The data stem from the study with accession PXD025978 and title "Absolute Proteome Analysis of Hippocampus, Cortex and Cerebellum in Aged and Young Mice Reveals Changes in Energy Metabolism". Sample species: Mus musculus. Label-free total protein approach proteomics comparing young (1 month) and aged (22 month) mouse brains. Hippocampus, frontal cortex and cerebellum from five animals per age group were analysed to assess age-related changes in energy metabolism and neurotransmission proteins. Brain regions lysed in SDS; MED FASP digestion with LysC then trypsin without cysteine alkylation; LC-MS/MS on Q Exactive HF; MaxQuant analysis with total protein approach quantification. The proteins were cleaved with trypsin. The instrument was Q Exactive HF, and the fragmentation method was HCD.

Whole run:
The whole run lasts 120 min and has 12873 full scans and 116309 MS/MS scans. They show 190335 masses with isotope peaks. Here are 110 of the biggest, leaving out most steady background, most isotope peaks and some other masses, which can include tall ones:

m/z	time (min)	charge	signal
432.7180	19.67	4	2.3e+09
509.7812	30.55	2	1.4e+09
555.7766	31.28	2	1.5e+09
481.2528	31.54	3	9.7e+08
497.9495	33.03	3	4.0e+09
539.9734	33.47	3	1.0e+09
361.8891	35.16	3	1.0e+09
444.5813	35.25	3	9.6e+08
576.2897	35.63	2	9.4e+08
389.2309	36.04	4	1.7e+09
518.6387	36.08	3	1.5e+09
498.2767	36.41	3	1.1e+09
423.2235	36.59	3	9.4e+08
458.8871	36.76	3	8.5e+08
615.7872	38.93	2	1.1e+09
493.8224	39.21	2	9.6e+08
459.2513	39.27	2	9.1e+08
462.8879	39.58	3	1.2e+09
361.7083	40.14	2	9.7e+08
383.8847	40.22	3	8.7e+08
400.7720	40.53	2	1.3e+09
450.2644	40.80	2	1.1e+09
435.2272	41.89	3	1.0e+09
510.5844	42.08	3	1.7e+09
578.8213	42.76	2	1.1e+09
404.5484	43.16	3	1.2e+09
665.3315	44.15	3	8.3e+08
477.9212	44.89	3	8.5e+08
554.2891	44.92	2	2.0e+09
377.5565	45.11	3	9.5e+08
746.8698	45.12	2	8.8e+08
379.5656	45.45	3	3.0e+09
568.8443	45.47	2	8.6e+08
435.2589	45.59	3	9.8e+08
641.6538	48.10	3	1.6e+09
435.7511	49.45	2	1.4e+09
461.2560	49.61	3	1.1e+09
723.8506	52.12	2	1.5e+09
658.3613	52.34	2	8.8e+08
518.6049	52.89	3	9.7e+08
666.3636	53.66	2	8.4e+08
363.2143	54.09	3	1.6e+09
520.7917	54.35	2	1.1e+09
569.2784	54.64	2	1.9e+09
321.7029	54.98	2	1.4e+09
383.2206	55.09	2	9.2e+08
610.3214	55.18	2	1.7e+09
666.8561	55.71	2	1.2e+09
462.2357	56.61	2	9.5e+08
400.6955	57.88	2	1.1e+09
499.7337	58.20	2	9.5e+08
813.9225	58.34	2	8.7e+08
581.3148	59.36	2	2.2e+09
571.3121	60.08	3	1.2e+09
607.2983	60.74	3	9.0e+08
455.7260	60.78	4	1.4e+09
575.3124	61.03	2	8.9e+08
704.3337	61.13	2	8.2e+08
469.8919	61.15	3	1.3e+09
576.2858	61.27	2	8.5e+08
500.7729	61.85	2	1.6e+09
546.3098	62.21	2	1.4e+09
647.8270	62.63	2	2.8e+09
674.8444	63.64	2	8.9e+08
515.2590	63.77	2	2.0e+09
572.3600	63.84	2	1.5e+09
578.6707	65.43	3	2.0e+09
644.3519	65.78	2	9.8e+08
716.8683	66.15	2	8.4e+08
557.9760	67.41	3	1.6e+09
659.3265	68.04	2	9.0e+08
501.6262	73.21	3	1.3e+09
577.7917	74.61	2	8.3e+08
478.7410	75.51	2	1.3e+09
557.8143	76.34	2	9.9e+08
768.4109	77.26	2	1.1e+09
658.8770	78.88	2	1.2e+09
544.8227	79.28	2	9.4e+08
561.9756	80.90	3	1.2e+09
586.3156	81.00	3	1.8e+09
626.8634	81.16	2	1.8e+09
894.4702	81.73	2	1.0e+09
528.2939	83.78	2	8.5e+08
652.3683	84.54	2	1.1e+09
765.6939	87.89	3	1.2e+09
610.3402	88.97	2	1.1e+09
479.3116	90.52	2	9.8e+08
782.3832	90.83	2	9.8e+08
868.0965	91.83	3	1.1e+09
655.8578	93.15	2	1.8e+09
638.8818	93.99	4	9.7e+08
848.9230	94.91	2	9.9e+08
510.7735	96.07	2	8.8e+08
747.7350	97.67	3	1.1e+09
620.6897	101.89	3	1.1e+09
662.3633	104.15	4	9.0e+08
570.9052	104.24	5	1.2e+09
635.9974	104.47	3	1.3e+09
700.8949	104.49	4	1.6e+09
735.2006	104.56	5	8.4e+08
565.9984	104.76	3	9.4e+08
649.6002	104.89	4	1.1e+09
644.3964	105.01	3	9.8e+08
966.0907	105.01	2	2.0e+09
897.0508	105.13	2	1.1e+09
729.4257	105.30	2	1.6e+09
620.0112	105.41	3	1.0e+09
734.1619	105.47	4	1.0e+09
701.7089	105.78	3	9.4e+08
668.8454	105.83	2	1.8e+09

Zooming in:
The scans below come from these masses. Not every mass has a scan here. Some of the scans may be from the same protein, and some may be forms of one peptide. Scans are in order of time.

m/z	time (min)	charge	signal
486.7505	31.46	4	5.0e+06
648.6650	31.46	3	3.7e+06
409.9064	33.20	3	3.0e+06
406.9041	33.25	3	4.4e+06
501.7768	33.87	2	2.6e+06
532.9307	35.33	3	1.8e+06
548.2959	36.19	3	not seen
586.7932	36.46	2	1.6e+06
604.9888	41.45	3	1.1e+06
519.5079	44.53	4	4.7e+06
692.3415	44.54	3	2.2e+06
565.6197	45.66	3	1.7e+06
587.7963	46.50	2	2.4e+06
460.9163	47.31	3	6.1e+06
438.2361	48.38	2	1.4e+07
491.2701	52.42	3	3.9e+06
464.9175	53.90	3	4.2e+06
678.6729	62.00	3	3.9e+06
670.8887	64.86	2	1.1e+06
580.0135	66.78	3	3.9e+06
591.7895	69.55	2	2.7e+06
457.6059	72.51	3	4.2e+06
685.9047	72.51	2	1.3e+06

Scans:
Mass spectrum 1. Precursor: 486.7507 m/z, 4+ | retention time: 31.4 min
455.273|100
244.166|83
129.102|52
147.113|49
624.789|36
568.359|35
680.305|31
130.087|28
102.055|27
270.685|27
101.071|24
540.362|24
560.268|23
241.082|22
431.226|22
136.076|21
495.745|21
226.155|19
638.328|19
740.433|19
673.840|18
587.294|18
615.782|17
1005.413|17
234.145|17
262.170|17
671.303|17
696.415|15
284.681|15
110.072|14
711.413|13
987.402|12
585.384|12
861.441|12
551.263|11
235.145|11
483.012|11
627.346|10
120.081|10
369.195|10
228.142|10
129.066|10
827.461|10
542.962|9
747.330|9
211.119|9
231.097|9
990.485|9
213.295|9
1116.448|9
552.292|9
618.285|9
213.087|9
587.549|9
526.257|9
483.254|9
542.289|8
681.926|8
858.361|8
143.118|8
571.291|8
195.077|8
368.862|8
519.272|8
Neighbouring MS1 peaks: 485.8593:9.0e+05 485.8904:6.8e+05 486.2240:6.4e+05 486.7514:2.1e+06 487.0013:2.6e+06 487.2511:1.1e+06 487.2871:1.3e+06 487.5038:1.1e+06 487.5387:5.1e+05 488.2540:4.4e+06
Best candidate: ARLNLQEEEGSTRSEPK
Conf.: almost certain, 99%
Identified fragments:
455.273 b4
244.166 y2
129.102 y1-H2O
147.113 y1
624.789 y11++
568.359 b5
680.305 y12-NH3++
130.087 y1-NH3
102.055 Imm-E
101.071 Imm-Q
540.362 a5
560.268 y10++
431.226 y8++
495.745 y9++
226.155 y2-H2O
615.782 y11-H2O++
696.415 b6
284.681 b5++
861.441 y8
551.263 y10-H2O++
211.119 b2-NH3
990.485 y9

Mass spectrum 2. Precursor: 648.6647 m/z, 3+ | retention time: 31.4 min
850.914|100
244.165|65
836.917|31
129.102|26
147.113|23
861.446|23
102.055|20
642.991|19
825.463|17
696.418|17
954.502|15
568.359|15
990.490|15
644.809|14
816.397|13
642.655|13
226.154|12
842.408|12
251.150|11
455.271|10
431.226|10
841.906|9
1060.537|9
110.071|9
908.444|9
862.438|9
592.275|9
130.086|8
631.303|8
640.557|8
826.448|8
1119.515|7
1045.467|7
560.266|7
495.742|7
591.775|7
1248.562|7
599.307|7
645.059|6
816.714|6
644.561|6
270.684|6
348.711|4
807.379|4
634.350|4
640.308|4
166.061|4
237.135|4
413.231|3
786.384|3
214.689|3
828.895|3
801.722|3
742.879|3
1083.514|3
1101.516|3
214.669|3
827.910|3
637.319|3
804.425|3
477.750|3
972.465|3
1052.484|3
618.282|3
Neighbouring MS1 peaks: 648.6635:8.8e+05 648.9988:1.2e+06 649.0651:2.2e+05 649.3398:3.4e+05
The same neutral mass as scan 1, in a different charge state and at about the same time. Recurring here: scan 1's b6, y1, y2, y8, y8++, y9, y9++ and y10++.
Best candidate: ARLNLQEEEGSTRSEPK
Conf.: almost certain, 99%
Identified fragments:
850.914 b15++
244.165 y2
129.102 y1-H2O
147.113 y1
861.446 y8
102.055 Imm-E
642.991 precursor-NH3+++
825.463 b7
696.418 b6
954.502 b8
568.359 b5
990.490 y9
642.655 precursor-H2O+++
226.154 y2-H2O
842.408 b15-NH3++
455.271 b4
431.226 y8++
841.906 b15-H2O++
130.086 y1-NH3
1119.515 y10
560.266 y10++
495.742 y9++
1248.562 y11
599.307 y5-NH3
348.711 b6++
413.231 b7++
786.384 b14++
742.879 b13++
1101.516 y10-H2O
804.425 y7
477.750 b8++
972.465 y9-H2O

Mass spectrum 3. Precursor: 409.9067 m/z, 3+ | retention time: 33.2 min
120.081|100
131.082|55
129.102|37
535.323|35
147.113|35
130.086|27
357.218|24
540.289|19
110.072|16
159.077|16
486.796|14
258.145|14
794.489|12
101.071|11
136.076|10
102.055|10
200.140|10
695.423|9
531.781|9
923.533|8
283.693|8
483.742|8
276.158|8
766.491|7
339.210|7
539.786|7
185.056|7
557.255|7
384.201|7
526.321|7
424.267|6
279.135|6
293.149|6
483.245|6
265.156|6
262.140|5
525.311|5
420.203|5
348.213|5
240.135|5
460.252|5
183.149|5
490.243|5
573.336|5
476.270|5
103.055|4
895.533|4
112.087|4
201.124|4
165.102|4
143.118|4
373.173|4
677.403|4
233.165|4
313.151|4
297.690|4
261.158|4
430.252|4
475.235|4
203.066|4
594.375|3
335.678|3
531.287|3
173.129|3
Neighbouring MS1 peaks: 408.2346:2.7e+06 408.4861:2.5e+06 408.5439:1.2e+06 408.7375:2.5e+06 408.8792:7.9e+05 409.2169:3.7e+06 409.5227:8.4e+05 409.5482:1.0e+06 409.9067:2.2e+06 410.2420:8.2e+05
Best candidate: SAPLRQVTVEK
Conf.: almost certain, 98%
Identified fragments:
131.082 a2
129.102 y1-H2O
535.323 y9++
147.113 y1
130.086 y1-NH3
357.218 y3-H2O
159.077 b2
486.796 y8++
258.145 y2-H2O
101.071 Imm-Q
102.055 Imm-E
695.423 internal PLRQVT
276.158 y2
526.321 y9-H2O++
525.311 b5
476.270 y4
112.087 Imm-R-NH3
430.252 y7++
594.375 internal PLRQV

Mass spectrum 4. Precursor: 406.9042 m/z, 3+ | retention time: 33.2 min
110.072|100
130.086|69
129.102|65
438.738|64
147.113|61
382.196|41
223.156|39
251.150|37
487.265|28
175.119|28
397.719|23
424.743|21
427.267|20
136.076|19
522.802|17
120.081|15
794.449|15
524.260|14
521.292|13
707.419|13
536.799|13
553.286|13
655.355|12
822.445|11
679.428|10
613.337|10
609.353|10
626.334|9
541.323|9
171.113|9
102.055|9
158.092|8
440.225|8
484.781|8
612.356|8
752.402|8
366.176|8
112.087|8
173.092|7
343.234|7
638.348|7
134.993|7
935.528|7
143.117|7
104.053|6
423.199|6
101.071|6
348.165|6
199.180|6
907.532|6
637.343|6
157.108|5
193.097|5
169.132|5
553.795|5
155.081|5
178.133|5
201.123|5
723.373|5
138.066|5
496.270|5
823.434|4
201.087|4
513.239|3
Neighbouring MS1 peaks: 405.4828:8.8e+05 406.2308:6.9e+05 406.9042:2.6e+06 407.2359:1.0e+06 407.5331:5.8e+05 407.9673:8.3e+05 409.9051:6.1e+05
Best candidate: HLDGPSRIPVK
Conf.: almost certain, 99%
Identified fragments:
110.072 Imm-H
130.086 y1-NH3
129.102 y1-H2O
438.738 b8++
147.113 y1
382.196 b7++
223.156 a2
251.150 b2
487.265 b9++
427.267 y8++
536.799 b10++
541.323 y10++
484.781 y9++
366.176 b3
112.087 Imm-R-NH3
343.234 y3
423.199 b4
348.165 b3-H2O
155.081 internal GP

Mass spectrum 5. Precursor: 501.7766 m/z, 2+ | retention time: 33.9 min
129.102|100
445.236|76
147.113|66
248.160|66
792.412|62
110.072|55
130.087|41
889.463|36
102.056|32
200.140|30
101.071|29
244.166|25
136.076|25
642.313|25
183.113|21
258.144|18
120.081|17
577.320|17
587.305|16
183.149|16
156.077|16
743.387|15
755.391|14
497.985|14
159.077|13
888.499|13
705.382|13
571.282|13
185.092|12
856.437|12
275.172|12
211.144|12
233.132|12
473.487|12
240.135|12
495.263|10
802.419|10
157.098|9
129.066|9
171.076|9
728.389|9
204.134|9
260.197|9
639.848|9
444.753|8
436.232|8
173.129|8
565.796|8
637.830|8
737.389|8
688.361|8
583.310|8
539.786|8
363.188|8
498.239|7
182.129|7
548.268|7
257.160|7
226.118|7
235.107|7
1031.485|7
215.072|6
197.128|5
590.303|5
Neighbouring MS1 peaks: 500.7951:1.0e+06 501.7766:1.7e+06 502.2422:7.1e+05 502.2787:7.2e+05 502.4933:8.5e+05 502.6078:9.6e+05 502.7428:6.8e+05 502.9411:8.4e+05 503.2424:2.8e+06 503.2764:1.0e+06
Best candidate: LPSQTIDTK
Conf.: almost certain, 99%
Identified fragments:
129.102 y1-H2O
445.236 y8++
147.113 y1
248.160 y2
792.412 y7
130.087 y1-NH3
889.463 y8
101.071 Imm-Q
642.313 internal PSQTID
577.320 y5
183.149 a2
755.391 b7
705.382 y6
856.437 b8
211.144 b2
436.232 y8-H2O++
737.389 b7-H2O
363.188 y3

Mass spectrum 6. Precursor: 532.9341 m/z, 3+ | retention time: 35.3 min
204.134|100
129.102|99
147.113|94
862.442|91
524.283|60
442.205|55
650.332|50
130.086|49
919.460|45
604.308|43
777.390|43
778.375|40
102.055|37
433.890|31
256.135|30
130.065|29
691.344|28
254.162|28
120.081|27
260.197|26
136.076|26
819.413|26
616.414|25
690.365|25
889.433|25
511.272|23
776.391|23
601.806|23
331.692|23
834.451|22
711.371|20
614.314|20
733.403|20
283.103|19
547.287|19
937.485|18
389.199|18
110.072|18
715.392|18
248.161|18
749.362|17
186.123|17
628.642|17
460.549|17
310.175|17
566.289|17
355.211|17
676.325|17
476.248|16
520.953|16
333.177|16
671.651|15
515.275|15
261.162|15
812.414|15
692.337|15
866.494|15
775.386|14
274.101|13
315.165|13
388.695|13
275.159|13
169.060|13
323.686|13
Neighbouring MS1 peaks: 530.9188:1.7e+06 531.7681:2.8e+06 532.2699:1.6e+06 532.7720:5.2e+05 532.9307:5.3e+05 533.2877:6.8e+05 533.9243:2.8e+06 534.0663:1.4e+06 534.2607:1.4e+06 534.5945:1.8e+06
Best candidate: VFRTWESSGANNTK
Conf.: almost certain, 99%
Identified fragments:
129.102 y1-H2O
147.113 y1
130.086 y1-NH3
604.308 y6
778.375 y8
102.055 Imm-E
691.344 y7
120.081 Imm-F
819.413 b6
690.365 b5
889.433 b7-NH3
547.287 y5
248.161 y2
749.362 y13++
476.248 y4

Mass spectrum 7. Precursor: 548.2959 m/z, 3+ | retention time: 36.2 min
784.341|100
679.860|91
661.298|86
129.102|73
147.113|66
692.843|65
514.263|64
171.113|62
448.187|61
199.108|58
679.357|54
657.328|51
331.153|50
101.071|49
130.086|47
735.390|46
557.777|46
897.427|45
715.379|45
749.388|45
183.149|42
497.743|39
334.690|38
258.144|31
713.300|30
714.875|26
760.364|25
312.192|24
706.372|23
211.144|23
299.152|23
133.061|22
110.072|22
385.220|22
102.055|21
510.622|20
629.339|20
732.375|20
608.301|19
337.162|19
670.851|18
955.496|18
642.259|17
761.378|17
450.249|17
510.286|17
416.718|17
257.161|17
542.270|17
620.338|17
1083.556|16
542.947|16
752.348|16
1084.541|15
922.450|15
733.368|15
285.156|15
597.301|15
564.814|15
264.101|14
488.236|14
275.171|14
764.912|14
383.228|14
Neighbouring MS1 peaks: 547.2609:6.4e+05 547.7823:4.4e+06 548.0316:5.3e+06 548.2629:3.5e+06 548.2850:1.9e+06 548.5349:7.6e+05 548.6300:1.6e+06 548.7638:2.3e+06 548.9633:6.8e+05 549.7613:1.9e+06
Best candidate: unknown

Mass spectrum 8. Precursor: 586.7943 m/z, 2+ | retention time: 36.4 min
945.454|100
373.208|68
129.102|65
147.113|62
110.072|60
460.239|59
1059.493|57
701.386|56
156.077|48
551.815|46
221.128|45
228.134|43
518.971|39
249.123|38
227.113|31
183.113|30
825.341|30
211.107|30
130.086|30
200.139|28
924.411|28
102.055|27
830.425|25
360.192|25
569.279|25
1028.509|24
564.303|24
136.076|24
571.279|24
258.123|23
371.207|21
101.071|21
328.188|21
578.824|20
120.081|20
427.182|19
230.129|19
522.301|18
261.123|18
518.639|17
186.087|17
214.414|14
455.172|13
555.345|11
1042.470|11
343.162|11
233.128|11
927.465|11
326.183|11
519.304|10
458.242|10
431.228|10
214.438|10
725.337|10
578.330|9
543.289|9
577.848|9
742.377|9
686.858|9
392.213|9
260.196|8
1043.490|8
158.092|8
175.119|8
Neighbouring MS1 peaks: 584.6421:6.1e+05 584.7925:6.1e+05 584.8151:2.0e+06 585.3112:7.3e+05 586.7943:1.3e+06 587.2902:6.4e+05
Best candidate: LNDELQSPEK
Conf.: almost certain, 99%
Identified fragments:
945.454 y8
373.208 y3
129.102 y1-H2O
147.113 y1
460.239 y4
1059.493 y9
701.386 y6
228.134 b2
211.107 b2-NH3
130.086 y1-NH3
200.139 a2
102.055 Imm-E
830.425 y7
571.279 y5-NH3
101.071 Imm-Q
455.172 b4-NH3
1042.470 y9-NH3
343.162 b3

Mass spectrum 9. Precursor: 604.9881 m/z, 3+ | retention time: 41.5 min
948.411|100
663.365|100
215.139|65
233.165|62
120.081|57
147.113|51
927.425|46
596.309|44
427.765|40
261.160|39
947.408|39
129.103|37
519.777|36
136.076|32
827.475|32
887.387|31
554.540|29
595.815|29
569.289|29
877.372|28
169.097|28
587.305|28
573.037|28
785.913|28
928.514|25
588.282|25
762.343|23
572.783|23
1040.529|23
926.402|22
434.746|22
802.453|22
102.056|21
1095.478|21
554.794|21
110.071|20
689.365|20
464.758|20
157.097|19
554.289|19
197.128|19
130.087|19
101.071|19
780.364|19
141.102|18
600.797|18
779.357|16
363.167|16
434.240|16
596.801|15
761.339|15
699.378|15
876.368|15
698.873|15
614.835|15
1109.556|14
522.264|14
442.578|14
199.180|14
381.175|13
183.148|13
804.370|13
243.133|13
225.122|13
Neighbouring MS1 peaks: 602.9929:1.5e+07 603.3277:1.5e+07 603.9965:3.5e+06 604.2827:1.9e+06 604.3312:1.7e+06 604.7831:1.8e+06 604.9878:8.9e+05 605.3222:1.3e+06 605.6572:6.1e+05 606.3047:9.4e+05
Best candidate: EISSAPSSQVGIRPQEK
Conf.: highly likely, 90%
Identified fragments:
663.365 y12++
215.139 a2
147.113 y1
129.103 y1-H2O
827.475 y7
785.913 y15++
102.056 a1
130.087 y1-NH3
101.071 Imm-Q
699.378 y13++ 13C
698.873 y13++
614.835 y11++
243.133 b2
225.122 b2-H2O

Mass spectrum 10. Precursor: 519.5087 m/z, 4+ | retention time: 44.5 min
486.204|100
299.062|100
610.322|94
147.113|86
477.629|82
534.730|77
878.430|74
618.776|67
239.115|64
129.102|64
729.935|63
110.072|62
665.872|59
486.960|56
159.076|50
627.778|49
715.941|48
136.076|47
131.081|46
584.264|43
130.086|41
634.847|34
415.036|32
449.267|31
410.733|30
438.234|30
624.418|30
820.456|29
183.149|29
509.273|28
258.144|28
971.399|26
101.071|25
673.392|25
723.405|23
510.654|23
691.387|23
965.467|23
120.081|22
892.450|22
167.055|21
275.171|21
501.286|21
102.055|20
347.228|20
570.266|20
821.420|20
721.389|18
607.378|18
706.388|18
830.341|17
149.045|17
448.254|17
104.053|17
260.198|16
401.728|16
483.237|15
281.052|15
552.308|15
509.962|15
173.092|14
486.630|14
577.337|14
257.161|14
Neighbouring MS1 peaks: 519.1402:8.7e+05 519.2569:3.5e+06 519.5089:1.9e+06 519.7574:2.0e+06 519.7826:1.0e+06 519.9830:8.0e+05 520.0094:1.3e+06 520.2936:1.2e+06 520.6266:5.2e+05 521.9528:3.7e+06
Best candidate: THGCGRTEEPVSPLTAYQK picked at isotope +1
Conf.: almost certain, 99%
Identified fragments:
486.204 b9++
610.322 y5
147.113 y1
534.730 b10++
618.776 b12-H2O++
239.115 b2
129.102 y1-H2O
110.072 Imm-H
627.778 b12++
136.076 Imm-Y
584.264 b11++
130.086 y1-NH3
410.733 y7++
438.234 y3
820.456 y7
509.273 y4
258.144 y2-NH3
971.399 b9
101.071 Imm-Q
723.405 y6
275.171 y2
102.055 Imm-E
401.728 y7-H2O++
552.308 y10++
173.092 internal TA
257.161 y2-H2O

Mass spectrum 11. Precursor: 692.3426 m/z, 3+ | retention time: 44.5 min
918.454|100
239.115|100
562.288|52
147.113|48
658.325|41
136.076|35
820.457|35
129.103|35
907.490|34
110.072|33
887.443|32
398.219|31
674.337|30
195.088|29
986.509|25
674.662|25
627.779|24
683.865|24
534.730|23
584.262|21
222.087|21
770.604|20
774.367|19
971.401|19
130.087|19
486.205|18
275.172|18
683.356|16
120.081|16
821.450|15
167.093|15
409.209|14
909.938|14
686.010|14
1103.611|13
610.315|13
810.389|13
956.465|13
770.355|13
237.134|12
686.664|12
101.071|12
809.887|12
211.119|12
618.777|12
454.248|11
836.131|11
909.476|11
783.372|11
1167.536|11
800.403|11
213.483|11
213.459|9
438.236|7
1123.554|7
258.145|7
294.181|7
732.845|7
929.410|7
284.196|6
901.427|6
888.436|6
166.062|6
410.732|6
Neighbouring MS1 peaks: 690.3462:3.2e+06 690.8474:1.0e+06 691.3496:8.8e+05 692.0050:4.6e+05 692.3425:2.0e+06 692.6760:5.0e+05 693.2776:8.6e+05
Best candidate: THGCGRTEEPVSPLTAYQK picked at isotope +1
Conf.: almost certain, 99%
Identified fragments:
918.454 y17++
239.115 b2
147.113 y1
658.325 y18+++
136.076 Imm-Y
820.457 y7
129.103 y1-H2O
907.490 y8
110.072 Imm-H
195.088 internal HG
627.779 b12++
534.730 b10++
584.262 b11++
774.367 b15-H2O++
971.401 b9
130.087 y1-NH3
486.205 b9++
275.172 y2
167.093 internal HG-CO
909.938 y17-NH3++
1103.611 y10
610.315 y5
810.389 b16-H2O++ 13C
101.071 Imm-Q
809.887 b16-H2O++
211.119 a2
618.777 b12-H2O++
454.248 y8++
783.372 b15++
438.236 y3
258.145 y2-NH3
732.845 b14++
410.732 y7++

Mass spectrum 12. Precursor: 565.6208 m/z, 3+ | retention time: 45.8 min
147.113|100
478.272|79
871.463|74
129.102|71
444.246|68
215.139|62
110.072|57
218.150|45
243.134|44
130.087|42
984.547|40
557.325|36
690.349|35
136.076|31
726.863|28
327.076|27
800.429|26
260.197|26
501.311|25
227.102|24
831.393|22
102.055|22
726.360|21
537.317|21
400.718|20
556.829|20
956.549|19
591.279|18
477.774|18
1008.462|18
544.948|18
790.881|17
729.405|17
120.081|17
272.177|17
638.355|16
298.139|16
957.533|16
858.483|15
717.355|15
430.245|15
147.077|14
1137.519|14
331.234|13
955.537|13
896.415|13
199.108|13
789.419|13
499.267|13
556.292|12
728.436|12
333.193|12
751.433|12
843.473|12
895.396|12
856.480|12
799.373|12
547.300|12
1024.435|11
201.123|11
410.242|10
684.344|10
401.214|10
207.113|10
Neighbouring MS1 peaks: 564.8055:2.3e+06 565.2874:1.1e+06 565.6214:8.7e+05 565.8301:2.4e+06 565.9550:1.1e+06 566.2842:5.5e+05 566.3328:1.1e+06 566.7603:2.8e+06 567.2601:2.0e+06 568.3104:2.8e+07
Best candidate: IEAN[Deamidated]GNHTAEVIPEAK picked at isotope +1
Conf.: more likely than not, 75%
Also possible: IEANGN[Deamidated]HTAEVIPEAK picked at isotope +1 (less likely, 15%)
Identified fragments (first sequence):
147.113 y1
129.102 y1-H2O
444.246 y4
215.139 a2
110.072 Imm-H
218.150 y2
243.134 b2
130.087 y1-NH3
557.325 y5
726.863 y14++ 13C
102.055 Imm-E
726.360 y14++
790.881 y15++
298.139 internal PEA
957.533 y9
717.355 y14-H2O++
1137.519 b11
856.480 y8
201.123 y2-NH3

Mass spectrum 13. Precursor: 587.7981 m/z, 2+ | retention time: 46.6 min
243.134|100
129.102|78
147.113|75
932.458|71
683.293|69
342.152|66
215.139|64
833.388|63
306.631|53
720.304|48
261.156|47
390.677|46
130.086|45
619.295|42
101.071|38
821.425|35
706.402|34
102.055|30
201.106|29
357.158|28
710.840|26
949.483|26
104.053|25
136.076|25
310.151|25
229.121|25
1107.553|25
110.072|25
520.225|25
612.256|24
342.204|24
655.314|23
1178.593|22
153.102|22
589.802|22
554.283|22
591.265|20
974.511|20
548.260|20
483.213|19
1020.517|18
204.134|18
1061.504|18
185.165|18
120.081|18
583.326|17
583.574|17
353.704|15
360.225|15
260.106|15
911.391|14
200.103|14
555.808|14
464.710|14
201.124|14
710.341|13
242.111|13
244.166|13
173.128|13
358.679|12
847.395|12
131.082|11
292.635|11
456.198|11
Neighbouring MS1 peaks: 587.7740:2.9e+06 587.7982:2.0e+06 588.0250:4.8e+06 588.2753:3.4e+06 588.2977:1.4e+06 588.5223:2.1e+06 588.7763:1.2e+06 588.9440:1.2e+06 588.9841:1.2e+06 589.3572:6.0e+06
Best candidate: LEVIEEEEGK
Conf.: almost certain, 99%
Identified fragments:
243.134 b2
129.102 y1-H2O
147.113 y1
932.458 y8
215.139 a2
833.388 y7
720.304 y6
130.086 y1-NH3
102.055 Imm-E
342.204 b3
591.265 y5
204.134 y2
1061.504 y9

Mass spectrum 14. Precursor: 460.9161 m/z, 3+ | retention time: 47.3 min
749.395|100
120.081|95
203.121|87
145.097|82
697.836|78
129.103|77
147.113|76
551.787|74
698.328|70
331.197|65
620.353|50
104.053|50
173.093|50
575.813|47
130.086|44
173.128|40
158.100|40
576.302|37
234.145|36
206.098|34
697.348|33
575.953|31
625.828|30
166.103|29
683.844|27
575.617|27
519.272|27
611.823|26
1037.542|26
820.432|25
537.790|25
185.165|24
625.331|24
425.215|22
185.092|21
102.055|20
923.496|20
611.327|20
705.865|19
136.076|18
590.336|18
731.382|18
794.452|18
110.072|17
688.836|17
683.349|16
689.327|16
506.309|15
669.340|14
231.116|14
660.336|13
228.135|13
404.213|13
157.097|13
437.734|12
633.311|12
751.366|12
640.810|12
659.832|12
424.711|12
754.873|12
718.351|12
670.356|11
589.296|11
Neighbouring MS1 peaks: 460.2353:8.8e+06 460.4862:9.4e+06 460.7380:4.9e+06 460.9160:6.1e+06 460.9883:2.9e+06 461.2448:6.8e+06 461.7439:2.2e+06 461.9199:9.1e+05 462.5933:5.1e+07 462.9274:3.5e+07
Best candidate: MVLNETYRNIK
Conf.: almost certain, 99%
Identified fragments:
203.121 a2
129.103 y1-H2O
147.113 y1
104.053 Imm-M
575.813 y9++
130.086 y1-NH3
519.272 y8++
1037.542 y8
102.055 Imm-E
923.496 y7
136.076 Imm-Y
794.452 y6
231.116 b2

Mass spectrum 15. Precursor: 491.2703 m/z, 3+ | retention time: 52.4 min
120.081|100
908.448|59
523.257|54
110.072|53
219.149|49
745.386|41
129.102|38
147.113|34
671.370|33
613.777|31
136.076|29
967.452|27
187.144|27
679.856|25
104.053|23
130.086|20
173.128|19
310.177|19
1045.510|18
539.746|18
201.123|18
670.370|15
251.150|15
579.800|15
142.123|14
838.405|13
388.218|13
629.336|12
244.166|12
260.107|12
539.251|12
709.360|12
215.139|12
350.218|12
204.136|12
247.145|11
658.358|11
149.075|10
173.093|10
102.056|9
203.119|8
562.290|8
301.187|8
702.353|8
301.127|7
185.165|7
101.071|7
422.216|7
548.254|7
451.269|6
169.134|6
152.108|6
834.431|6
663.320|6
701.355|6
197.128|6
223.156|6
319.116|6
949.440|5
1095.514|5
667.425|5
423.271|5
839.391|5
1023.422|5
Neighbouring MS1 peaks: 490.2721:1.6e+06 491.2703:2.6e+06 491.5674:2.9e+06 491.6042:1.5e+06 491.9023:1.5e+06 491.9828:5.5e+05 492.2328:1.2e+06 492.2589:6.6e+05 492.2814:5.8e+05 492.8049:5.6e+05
Best candidate: LTVLHYSGNVSGPK
Conf.: almost certain, 99%
Identified fragments:
908.448 y9
523.257 y10++
110.072 Imm-H
745.386 y8
129.102 y1-H2O
147.113 y1
136.076 Imm-Y
187.144 a2
679.856 y13++
130.086 y1-NH3
173.128 internal TV-CO
1045.510 y10
201.123 internal TV
251.150 internal LH
579.800 y11++
388.218 y4
629.336 y12++
244.166 y2
215.139 b2
350.218 internal VLH
658.358 y7
301.187 y3
301.127 internal HY
451.269 internal TVLH
197.128 b2-H2O
223.156 internal LH-CO
Further peaks fit a co-eluting peptide: FVMQEEFSRDGK [z=3] - y2 204.136, b2 247.145, y6 709.360, y7 838.405, y8 967.452, y9 1095.514

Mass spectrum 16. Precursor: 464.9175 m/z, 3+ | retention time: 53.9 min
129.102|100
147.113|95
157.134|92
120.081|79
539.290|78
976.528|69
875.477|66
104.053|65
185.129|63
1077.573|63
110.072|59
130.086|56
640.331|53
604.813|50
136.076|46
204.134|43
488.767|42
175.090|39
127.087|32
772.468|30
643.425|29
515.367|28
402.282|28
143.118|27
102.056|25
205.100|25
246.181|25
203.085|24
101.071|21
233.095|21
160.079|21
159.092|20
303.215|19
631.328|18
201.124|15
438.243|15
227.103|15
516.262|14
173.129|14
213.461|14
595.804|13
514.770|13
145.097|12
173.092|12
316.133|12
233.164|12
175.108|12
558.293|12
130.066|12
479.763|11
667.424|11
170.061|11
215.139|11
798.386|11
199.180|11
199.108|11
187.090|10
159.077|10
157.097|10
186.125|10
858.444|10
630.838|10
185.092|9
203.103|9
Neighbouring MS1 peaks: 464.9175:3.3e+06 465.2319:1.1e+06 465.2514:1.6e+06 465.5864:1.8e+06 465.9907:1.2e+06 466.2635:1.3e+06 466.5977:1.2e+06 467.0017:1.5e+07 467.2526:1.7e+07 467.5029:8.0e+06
Best candidate: IAMTTCEQIVRK
Conf.: almost certain, 99%
Identified fragments:
129.102 y1-H2O
147.113 y1
157.134 a2
539.290 y9++
976.528 y8
875.477 y7
104.053 Imm-M
185.129 b2
1077.573 y9
130.086 y1-NH3
640.331 y11++
604.813 y10++
488.767 y8++
175.090 internal AM-CO
772.468 y6
643.425 y5
515.367 y4
402.282 y3
102.056 Imm-E
205.100 internal MT-CO
203.085 internal AM
101.071 Imm-Q
233.095 internal MT
303.215 y2
631.328 y11-H2O++
438.243 y7++
595.804 y10-H2O++
175.108 internal TT-CO
479.763 y8-H2O++
858.444 y7-NH3
185.092 internal TT-H2O
203.103 internal TT

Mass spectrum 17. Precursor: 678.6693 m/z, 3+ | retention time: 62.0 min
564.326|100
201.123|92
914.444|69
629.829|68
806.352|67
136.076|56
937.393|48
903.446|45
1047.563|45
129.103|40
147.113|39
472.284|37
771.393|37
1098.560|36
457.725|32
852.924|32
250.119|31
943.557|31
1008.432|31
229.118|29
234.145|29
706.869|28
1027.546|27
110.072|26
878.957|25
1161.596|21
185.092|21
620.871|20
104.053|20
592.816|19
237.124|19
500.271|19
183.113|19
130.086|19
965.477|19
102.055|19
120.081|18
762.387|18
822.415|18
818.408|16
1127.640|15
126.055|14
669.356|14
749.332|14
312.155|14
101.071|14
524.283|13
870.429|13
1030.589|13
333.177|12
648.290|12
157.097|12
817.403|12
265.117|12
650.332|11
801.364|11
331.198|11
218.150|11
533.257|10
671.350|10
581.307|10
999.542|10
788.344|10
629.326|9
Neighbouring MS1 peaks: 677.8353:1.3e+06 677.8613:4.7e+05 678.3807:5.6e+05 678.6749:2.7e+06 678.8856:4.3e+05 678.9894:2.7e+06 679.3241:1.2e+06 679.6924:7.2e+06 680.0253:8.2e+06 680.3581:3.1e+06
Best candidate: EVTYELDHPGFQIRDSK
Conf.: almost certain, 99%
Identified fragments:
201.123 a2
136.076 Imm-Y
903.446 y15++
1047.563 y9
129.103 y1-H2O
147.113 y1
771.393 y13++
852.924 y14++
229.118 b2
234.145 y2
706.869 y12++
110.072 Imm-H
592.816 y10++
130.086 y1-NH3
102.055 a1
120.081 Imm-F
762.387 y13-H2O++
312.155 b3-H2O
101.071 Imm-Q
524.283 y9++
650.332 y11++

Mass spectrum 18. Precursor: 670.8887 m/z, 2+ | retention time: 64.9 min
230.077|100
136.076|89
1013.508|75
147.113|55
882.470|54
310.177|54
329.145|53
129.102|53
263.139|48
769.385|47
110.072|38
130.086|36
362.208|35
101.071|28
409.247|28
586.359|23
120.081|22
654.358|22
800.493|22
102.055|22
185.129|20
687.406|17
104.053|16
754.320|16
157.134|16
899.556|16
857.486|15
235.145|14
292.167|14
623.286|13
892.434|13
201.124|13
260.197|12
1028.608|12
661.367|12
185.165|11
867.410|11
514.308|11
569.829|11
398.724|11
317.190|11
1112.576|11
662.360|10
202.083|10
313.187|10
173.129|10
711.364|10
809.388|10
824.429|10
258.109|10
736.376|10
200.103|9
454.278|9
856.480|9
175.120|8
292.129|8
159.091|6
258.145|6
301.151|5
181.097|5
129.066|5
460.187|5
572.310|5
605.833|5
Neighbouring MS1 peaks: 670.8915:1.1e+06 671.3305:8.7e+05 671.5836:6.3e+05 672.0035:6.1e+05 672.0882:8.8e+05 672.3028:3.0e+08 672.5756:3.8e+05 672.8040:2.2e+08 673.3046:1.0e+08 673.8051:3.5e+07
Best candidate: LAQEVLTPTQIK
Conf.: highly likely, 90%
Identified fragments:
147.113 y1
129.102 y1-H2O
130.086 y1-NH3
101.071 Imm-Q
586.359 y5
800.493 y7
102.055 Imm-E
185.129 b2
687.406 y6
157.134 a2
899.556 y8
260.197 y2
1028.608 y9
569.829 y10-H2O++
313.187 b3
605.833 y11-NH3++

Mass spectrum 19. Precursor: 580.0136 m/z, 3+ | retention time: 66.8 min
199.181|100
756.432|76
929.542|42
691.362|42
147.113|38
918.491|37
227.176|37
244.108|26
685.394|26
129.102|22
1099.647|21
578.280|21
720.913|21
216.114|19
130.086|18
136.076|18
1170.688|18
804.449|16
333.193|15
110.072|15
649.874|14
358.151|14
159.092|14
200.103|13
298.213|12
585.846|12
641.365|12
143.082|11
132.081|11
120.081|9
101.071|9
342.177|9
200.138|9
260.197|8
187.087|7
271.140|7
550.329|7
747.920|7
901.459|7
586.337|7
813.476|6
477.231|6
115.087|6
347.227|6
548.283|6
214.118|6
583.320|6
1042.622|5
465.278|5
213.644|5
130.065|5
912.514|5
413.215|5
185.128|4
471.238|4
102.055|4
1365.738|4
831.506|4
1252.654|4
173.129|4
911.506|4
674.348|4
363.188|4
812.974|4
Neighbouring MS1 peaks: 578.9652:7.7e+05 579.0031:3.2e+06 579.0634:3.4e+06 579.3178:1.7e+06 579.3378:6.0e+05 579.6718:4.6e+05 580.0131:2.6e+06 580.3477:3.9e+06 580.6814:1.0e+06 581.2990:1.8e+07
Best candidate: LIAAAQAGLPVRTESIK
Conf.: almost certain, 99%
Identified fragments:
199.181 a2
756.432 y15++
929.542 y8
147.113 y1
227.176 b2
685.394 y13++
129.102 y1-H2O
1099.647 y10
720.913 y14++
130.086 y1-NH3
1170.688 y11
649.874 y12++
200.103 internal AQ
298.213 b3
585.846 y11++
641.365 y12-NH3++
143.082 internal AA
101.071 Imm-Q
342.177 internal AAAQ
260.197 y2
271.140 internal AAQ
550.329 y10++
747.920 y15-NH3++
813.476 y16++ 13C
115.087 internal AA-CO
347.227 y3
214.118 internal AAA
583.320 internal PVRTE
1042.622 y9
465.278 y8++
912.514 y8-NH3
185.128 internal IA
102.055 Imm-E
812.974 y16++

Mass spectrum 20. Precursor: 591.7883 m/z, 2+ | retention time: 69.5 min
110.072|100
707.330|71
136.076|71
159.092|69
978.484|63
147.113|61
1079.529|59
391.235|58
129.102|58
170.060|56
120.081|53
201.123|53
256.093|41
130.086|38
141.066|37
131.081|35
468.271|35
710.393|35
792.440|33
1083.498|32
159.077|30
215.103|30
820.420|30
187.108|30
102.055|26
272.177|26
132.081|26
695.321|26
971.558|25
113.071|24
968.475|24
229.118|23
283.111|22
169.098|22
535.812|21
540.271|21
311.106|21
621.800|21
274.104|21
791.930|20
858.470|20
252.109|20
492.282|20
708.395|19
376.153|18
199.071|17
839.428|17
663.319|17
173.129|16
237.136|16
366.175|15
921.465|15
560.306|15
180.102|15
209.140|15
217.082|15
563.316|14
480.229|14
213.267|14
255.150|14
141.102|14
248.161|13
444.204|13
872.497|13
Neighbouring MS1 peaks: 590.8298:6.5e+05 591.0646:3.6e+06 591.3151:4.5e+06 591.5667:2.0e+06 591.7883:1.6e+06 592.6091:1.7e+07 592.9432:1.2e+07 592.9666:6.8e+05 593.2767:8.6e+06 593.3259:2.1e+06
Best candidate: VDEEFATPFK
Conf.: almost certain, 99%
Identified fragments:
147.113 y1
391.235 y3
129.102 y1-H2O
120.081 Imm-F
130.086 y1-NH3
710.393 y6
1083.498 y9
215.103 b2
187.108 a2
102.055 Imm-E
968.475 y8
492.282 y4
839.428 y7
563.316 y5
Further peaks fit a co-eluting peptide: GTDIM[Oxidation]YTGTLDCWRK [z=3] - b2 159.077, b3 274.104, y5 707.330, y7 921.465, y8 978.484, y9 1079.529

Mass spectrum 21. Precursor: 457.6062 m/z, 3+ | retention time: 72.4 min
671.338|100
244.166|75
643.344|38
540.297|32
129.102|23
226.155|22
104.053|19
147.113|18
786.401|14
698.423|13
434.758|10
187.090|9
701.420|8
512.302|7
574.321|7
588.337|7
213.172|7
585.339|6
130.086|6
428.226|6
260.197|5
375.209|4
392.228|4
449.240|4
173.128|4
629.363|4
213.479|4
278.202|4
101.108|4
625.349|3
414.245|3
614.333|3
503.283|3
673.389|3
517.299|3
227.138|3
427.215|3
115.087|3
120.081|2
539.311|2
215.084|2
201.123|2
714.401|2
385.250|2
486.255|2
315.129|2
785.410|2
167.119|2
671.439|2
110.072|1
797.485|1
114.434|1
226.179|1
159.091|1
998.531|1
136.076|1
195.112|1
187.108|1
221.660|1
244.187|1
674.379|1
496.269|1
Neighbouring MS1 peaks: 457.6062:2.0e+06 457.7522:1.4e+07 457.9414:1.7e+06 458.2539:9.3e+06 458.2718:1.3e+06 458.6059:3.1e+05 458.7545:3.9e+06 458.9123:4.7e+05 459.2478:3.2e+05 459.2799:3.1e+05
Best candidate: LSRILDVAQDLK
Conf.: highly likely, 90%
Identified fragments:
129.102 y1-H2O
147.113 y1
698.423 b6
574.321 y5
130.086 y1-NH3
260.197 y2
173.128 a2
629.363 y11++
101.108 Imm-K
503.283 y4
673.389 y6
201.123 b2
486.255 y4-NH3
797.485 b7

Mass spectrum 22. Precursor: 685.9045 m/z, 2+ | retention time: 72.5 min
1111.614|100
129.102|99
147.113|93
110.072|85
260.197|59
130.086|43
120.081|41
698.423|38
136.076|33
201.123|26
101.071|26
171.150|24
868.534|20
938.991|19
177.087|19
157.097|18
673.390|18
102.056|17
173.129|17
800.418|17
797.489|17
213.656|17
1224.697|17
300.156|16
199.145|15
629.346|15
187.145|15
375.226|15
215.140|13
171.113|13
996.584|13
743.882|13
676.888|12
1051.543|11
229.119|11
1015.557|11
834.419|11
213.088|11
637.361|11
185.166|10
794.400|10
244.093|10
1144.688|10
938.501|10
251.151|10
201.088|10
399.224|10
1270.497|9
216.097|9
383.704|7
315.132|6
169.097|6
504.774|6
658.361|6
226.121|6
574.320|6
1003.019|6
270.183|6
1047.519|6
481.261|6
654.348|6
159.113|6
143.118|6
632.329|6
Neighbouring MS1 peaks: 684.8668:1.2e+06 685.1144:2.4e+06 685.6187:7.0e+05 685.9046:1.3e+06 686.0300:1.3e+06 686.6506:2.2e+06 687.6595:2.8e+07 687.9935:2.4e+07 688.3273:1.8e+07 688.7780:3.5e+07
Same neutral mass as scan 21, at another charge and at about the same time. Shared peaks include that scan's b2, b6, b7, y1, y2, y5 and y6.
Best candidate: LSRILDVAQDLK
Conf.: almost certain, 99%
Identified fragments:
1111.614 b10
129.102 y1-H2O
147.113 y1
260.197 y2
130.086 y1-NH3
698.423 b6
201.123 b2
101.071 Imm-Q
868.534 b8
673.390 y6
173.129 a2
797.489 b7
1224.697 b11
375.226 y3
996.584 b9
399.224 internal LDVA
315.132 internal AQD
574.320 y5

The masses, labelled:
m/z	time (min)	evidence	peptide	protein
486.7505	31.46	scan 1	ARLNLQEEEGSTRSEPK	Ank3
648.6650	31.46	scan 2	ARLNLQEEEGSTRSEPK	Ank3
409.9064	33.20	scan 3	SAPLRQVTVEK	Ank3
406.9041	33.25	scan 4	HLDGPSRIPVK	Ank3
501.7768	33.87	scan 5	LPSQTIDTK	Ank3
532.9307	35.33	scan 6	VFRTWESSGANNTK	Ank3
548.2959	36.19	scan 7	unlabelled	-
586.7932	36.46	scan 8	LNDELQSPEK	Ank3
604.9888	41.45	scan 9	EISSAPSSQVGIRPQEK	Ank3
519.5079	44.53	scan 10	THGCGRTEEPVSPLTAYQK picked at isotope +1	Ank3
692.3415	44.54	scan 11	THGCGRTEEPVSPLTAYQK picked at isotope +1	Ank3
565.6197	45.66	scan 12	IEAN[Deamidated]GNHTAEVIPEAK picked at isotope +1 (uncertain)	Ank3
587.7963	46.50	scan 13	LEVIEEEEGK	Ank3
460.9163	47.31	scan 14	MVLNETYRNIK	Cnot1
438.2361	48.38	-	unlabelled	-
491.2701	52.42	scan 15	LTVLHYSGNVSGPK	Ank3
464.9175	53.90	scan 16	IAMTTCEQIVRK	Cnot1
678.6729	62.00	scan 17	EVTYELDHPGFQIRDSK	Cnot1
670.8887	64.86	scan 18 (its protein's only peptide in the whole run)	LAQEVLTPTQIK	Lancl3 (rests on one peptide)
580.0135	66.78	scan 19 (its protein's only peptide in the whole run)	LIAAAQAGLPVRTESIK	Reps2 (rests on one peptide)
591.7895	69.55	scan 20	VDEEFATPFK	Ank3
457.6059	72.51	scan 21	LSRILDVAQDLK	Cnot1
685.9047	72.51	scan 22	LSRILDVAQDLK	Cnot1

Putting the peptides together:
- Scans 1, 2, 3, 4, 5, 6, 8, 9, 10, 11, 12, 13, 15 and 20: 12 peptides of 480-kDa ankyrinG (Ank3, W6PPR4). These scans cover residues 2529-2542, 2592-2601, 2730-2740, 2840-2853, 3194-3204, 3406-3414, 3435-3444, 3497-3506, 3733-3749, 4203-4218, 4243-4261 and 4295-4311 of its 4332 residues.
- Scans 14, 16, 17, 21 and 22: 4 peptides of CCR4-NOT transcription complex subunit 1 (Cnot1, Q6ZQ08). These scans cover residues 356-372, 557-568, 1163-1173 and 1414-1425 of its 2375 residues.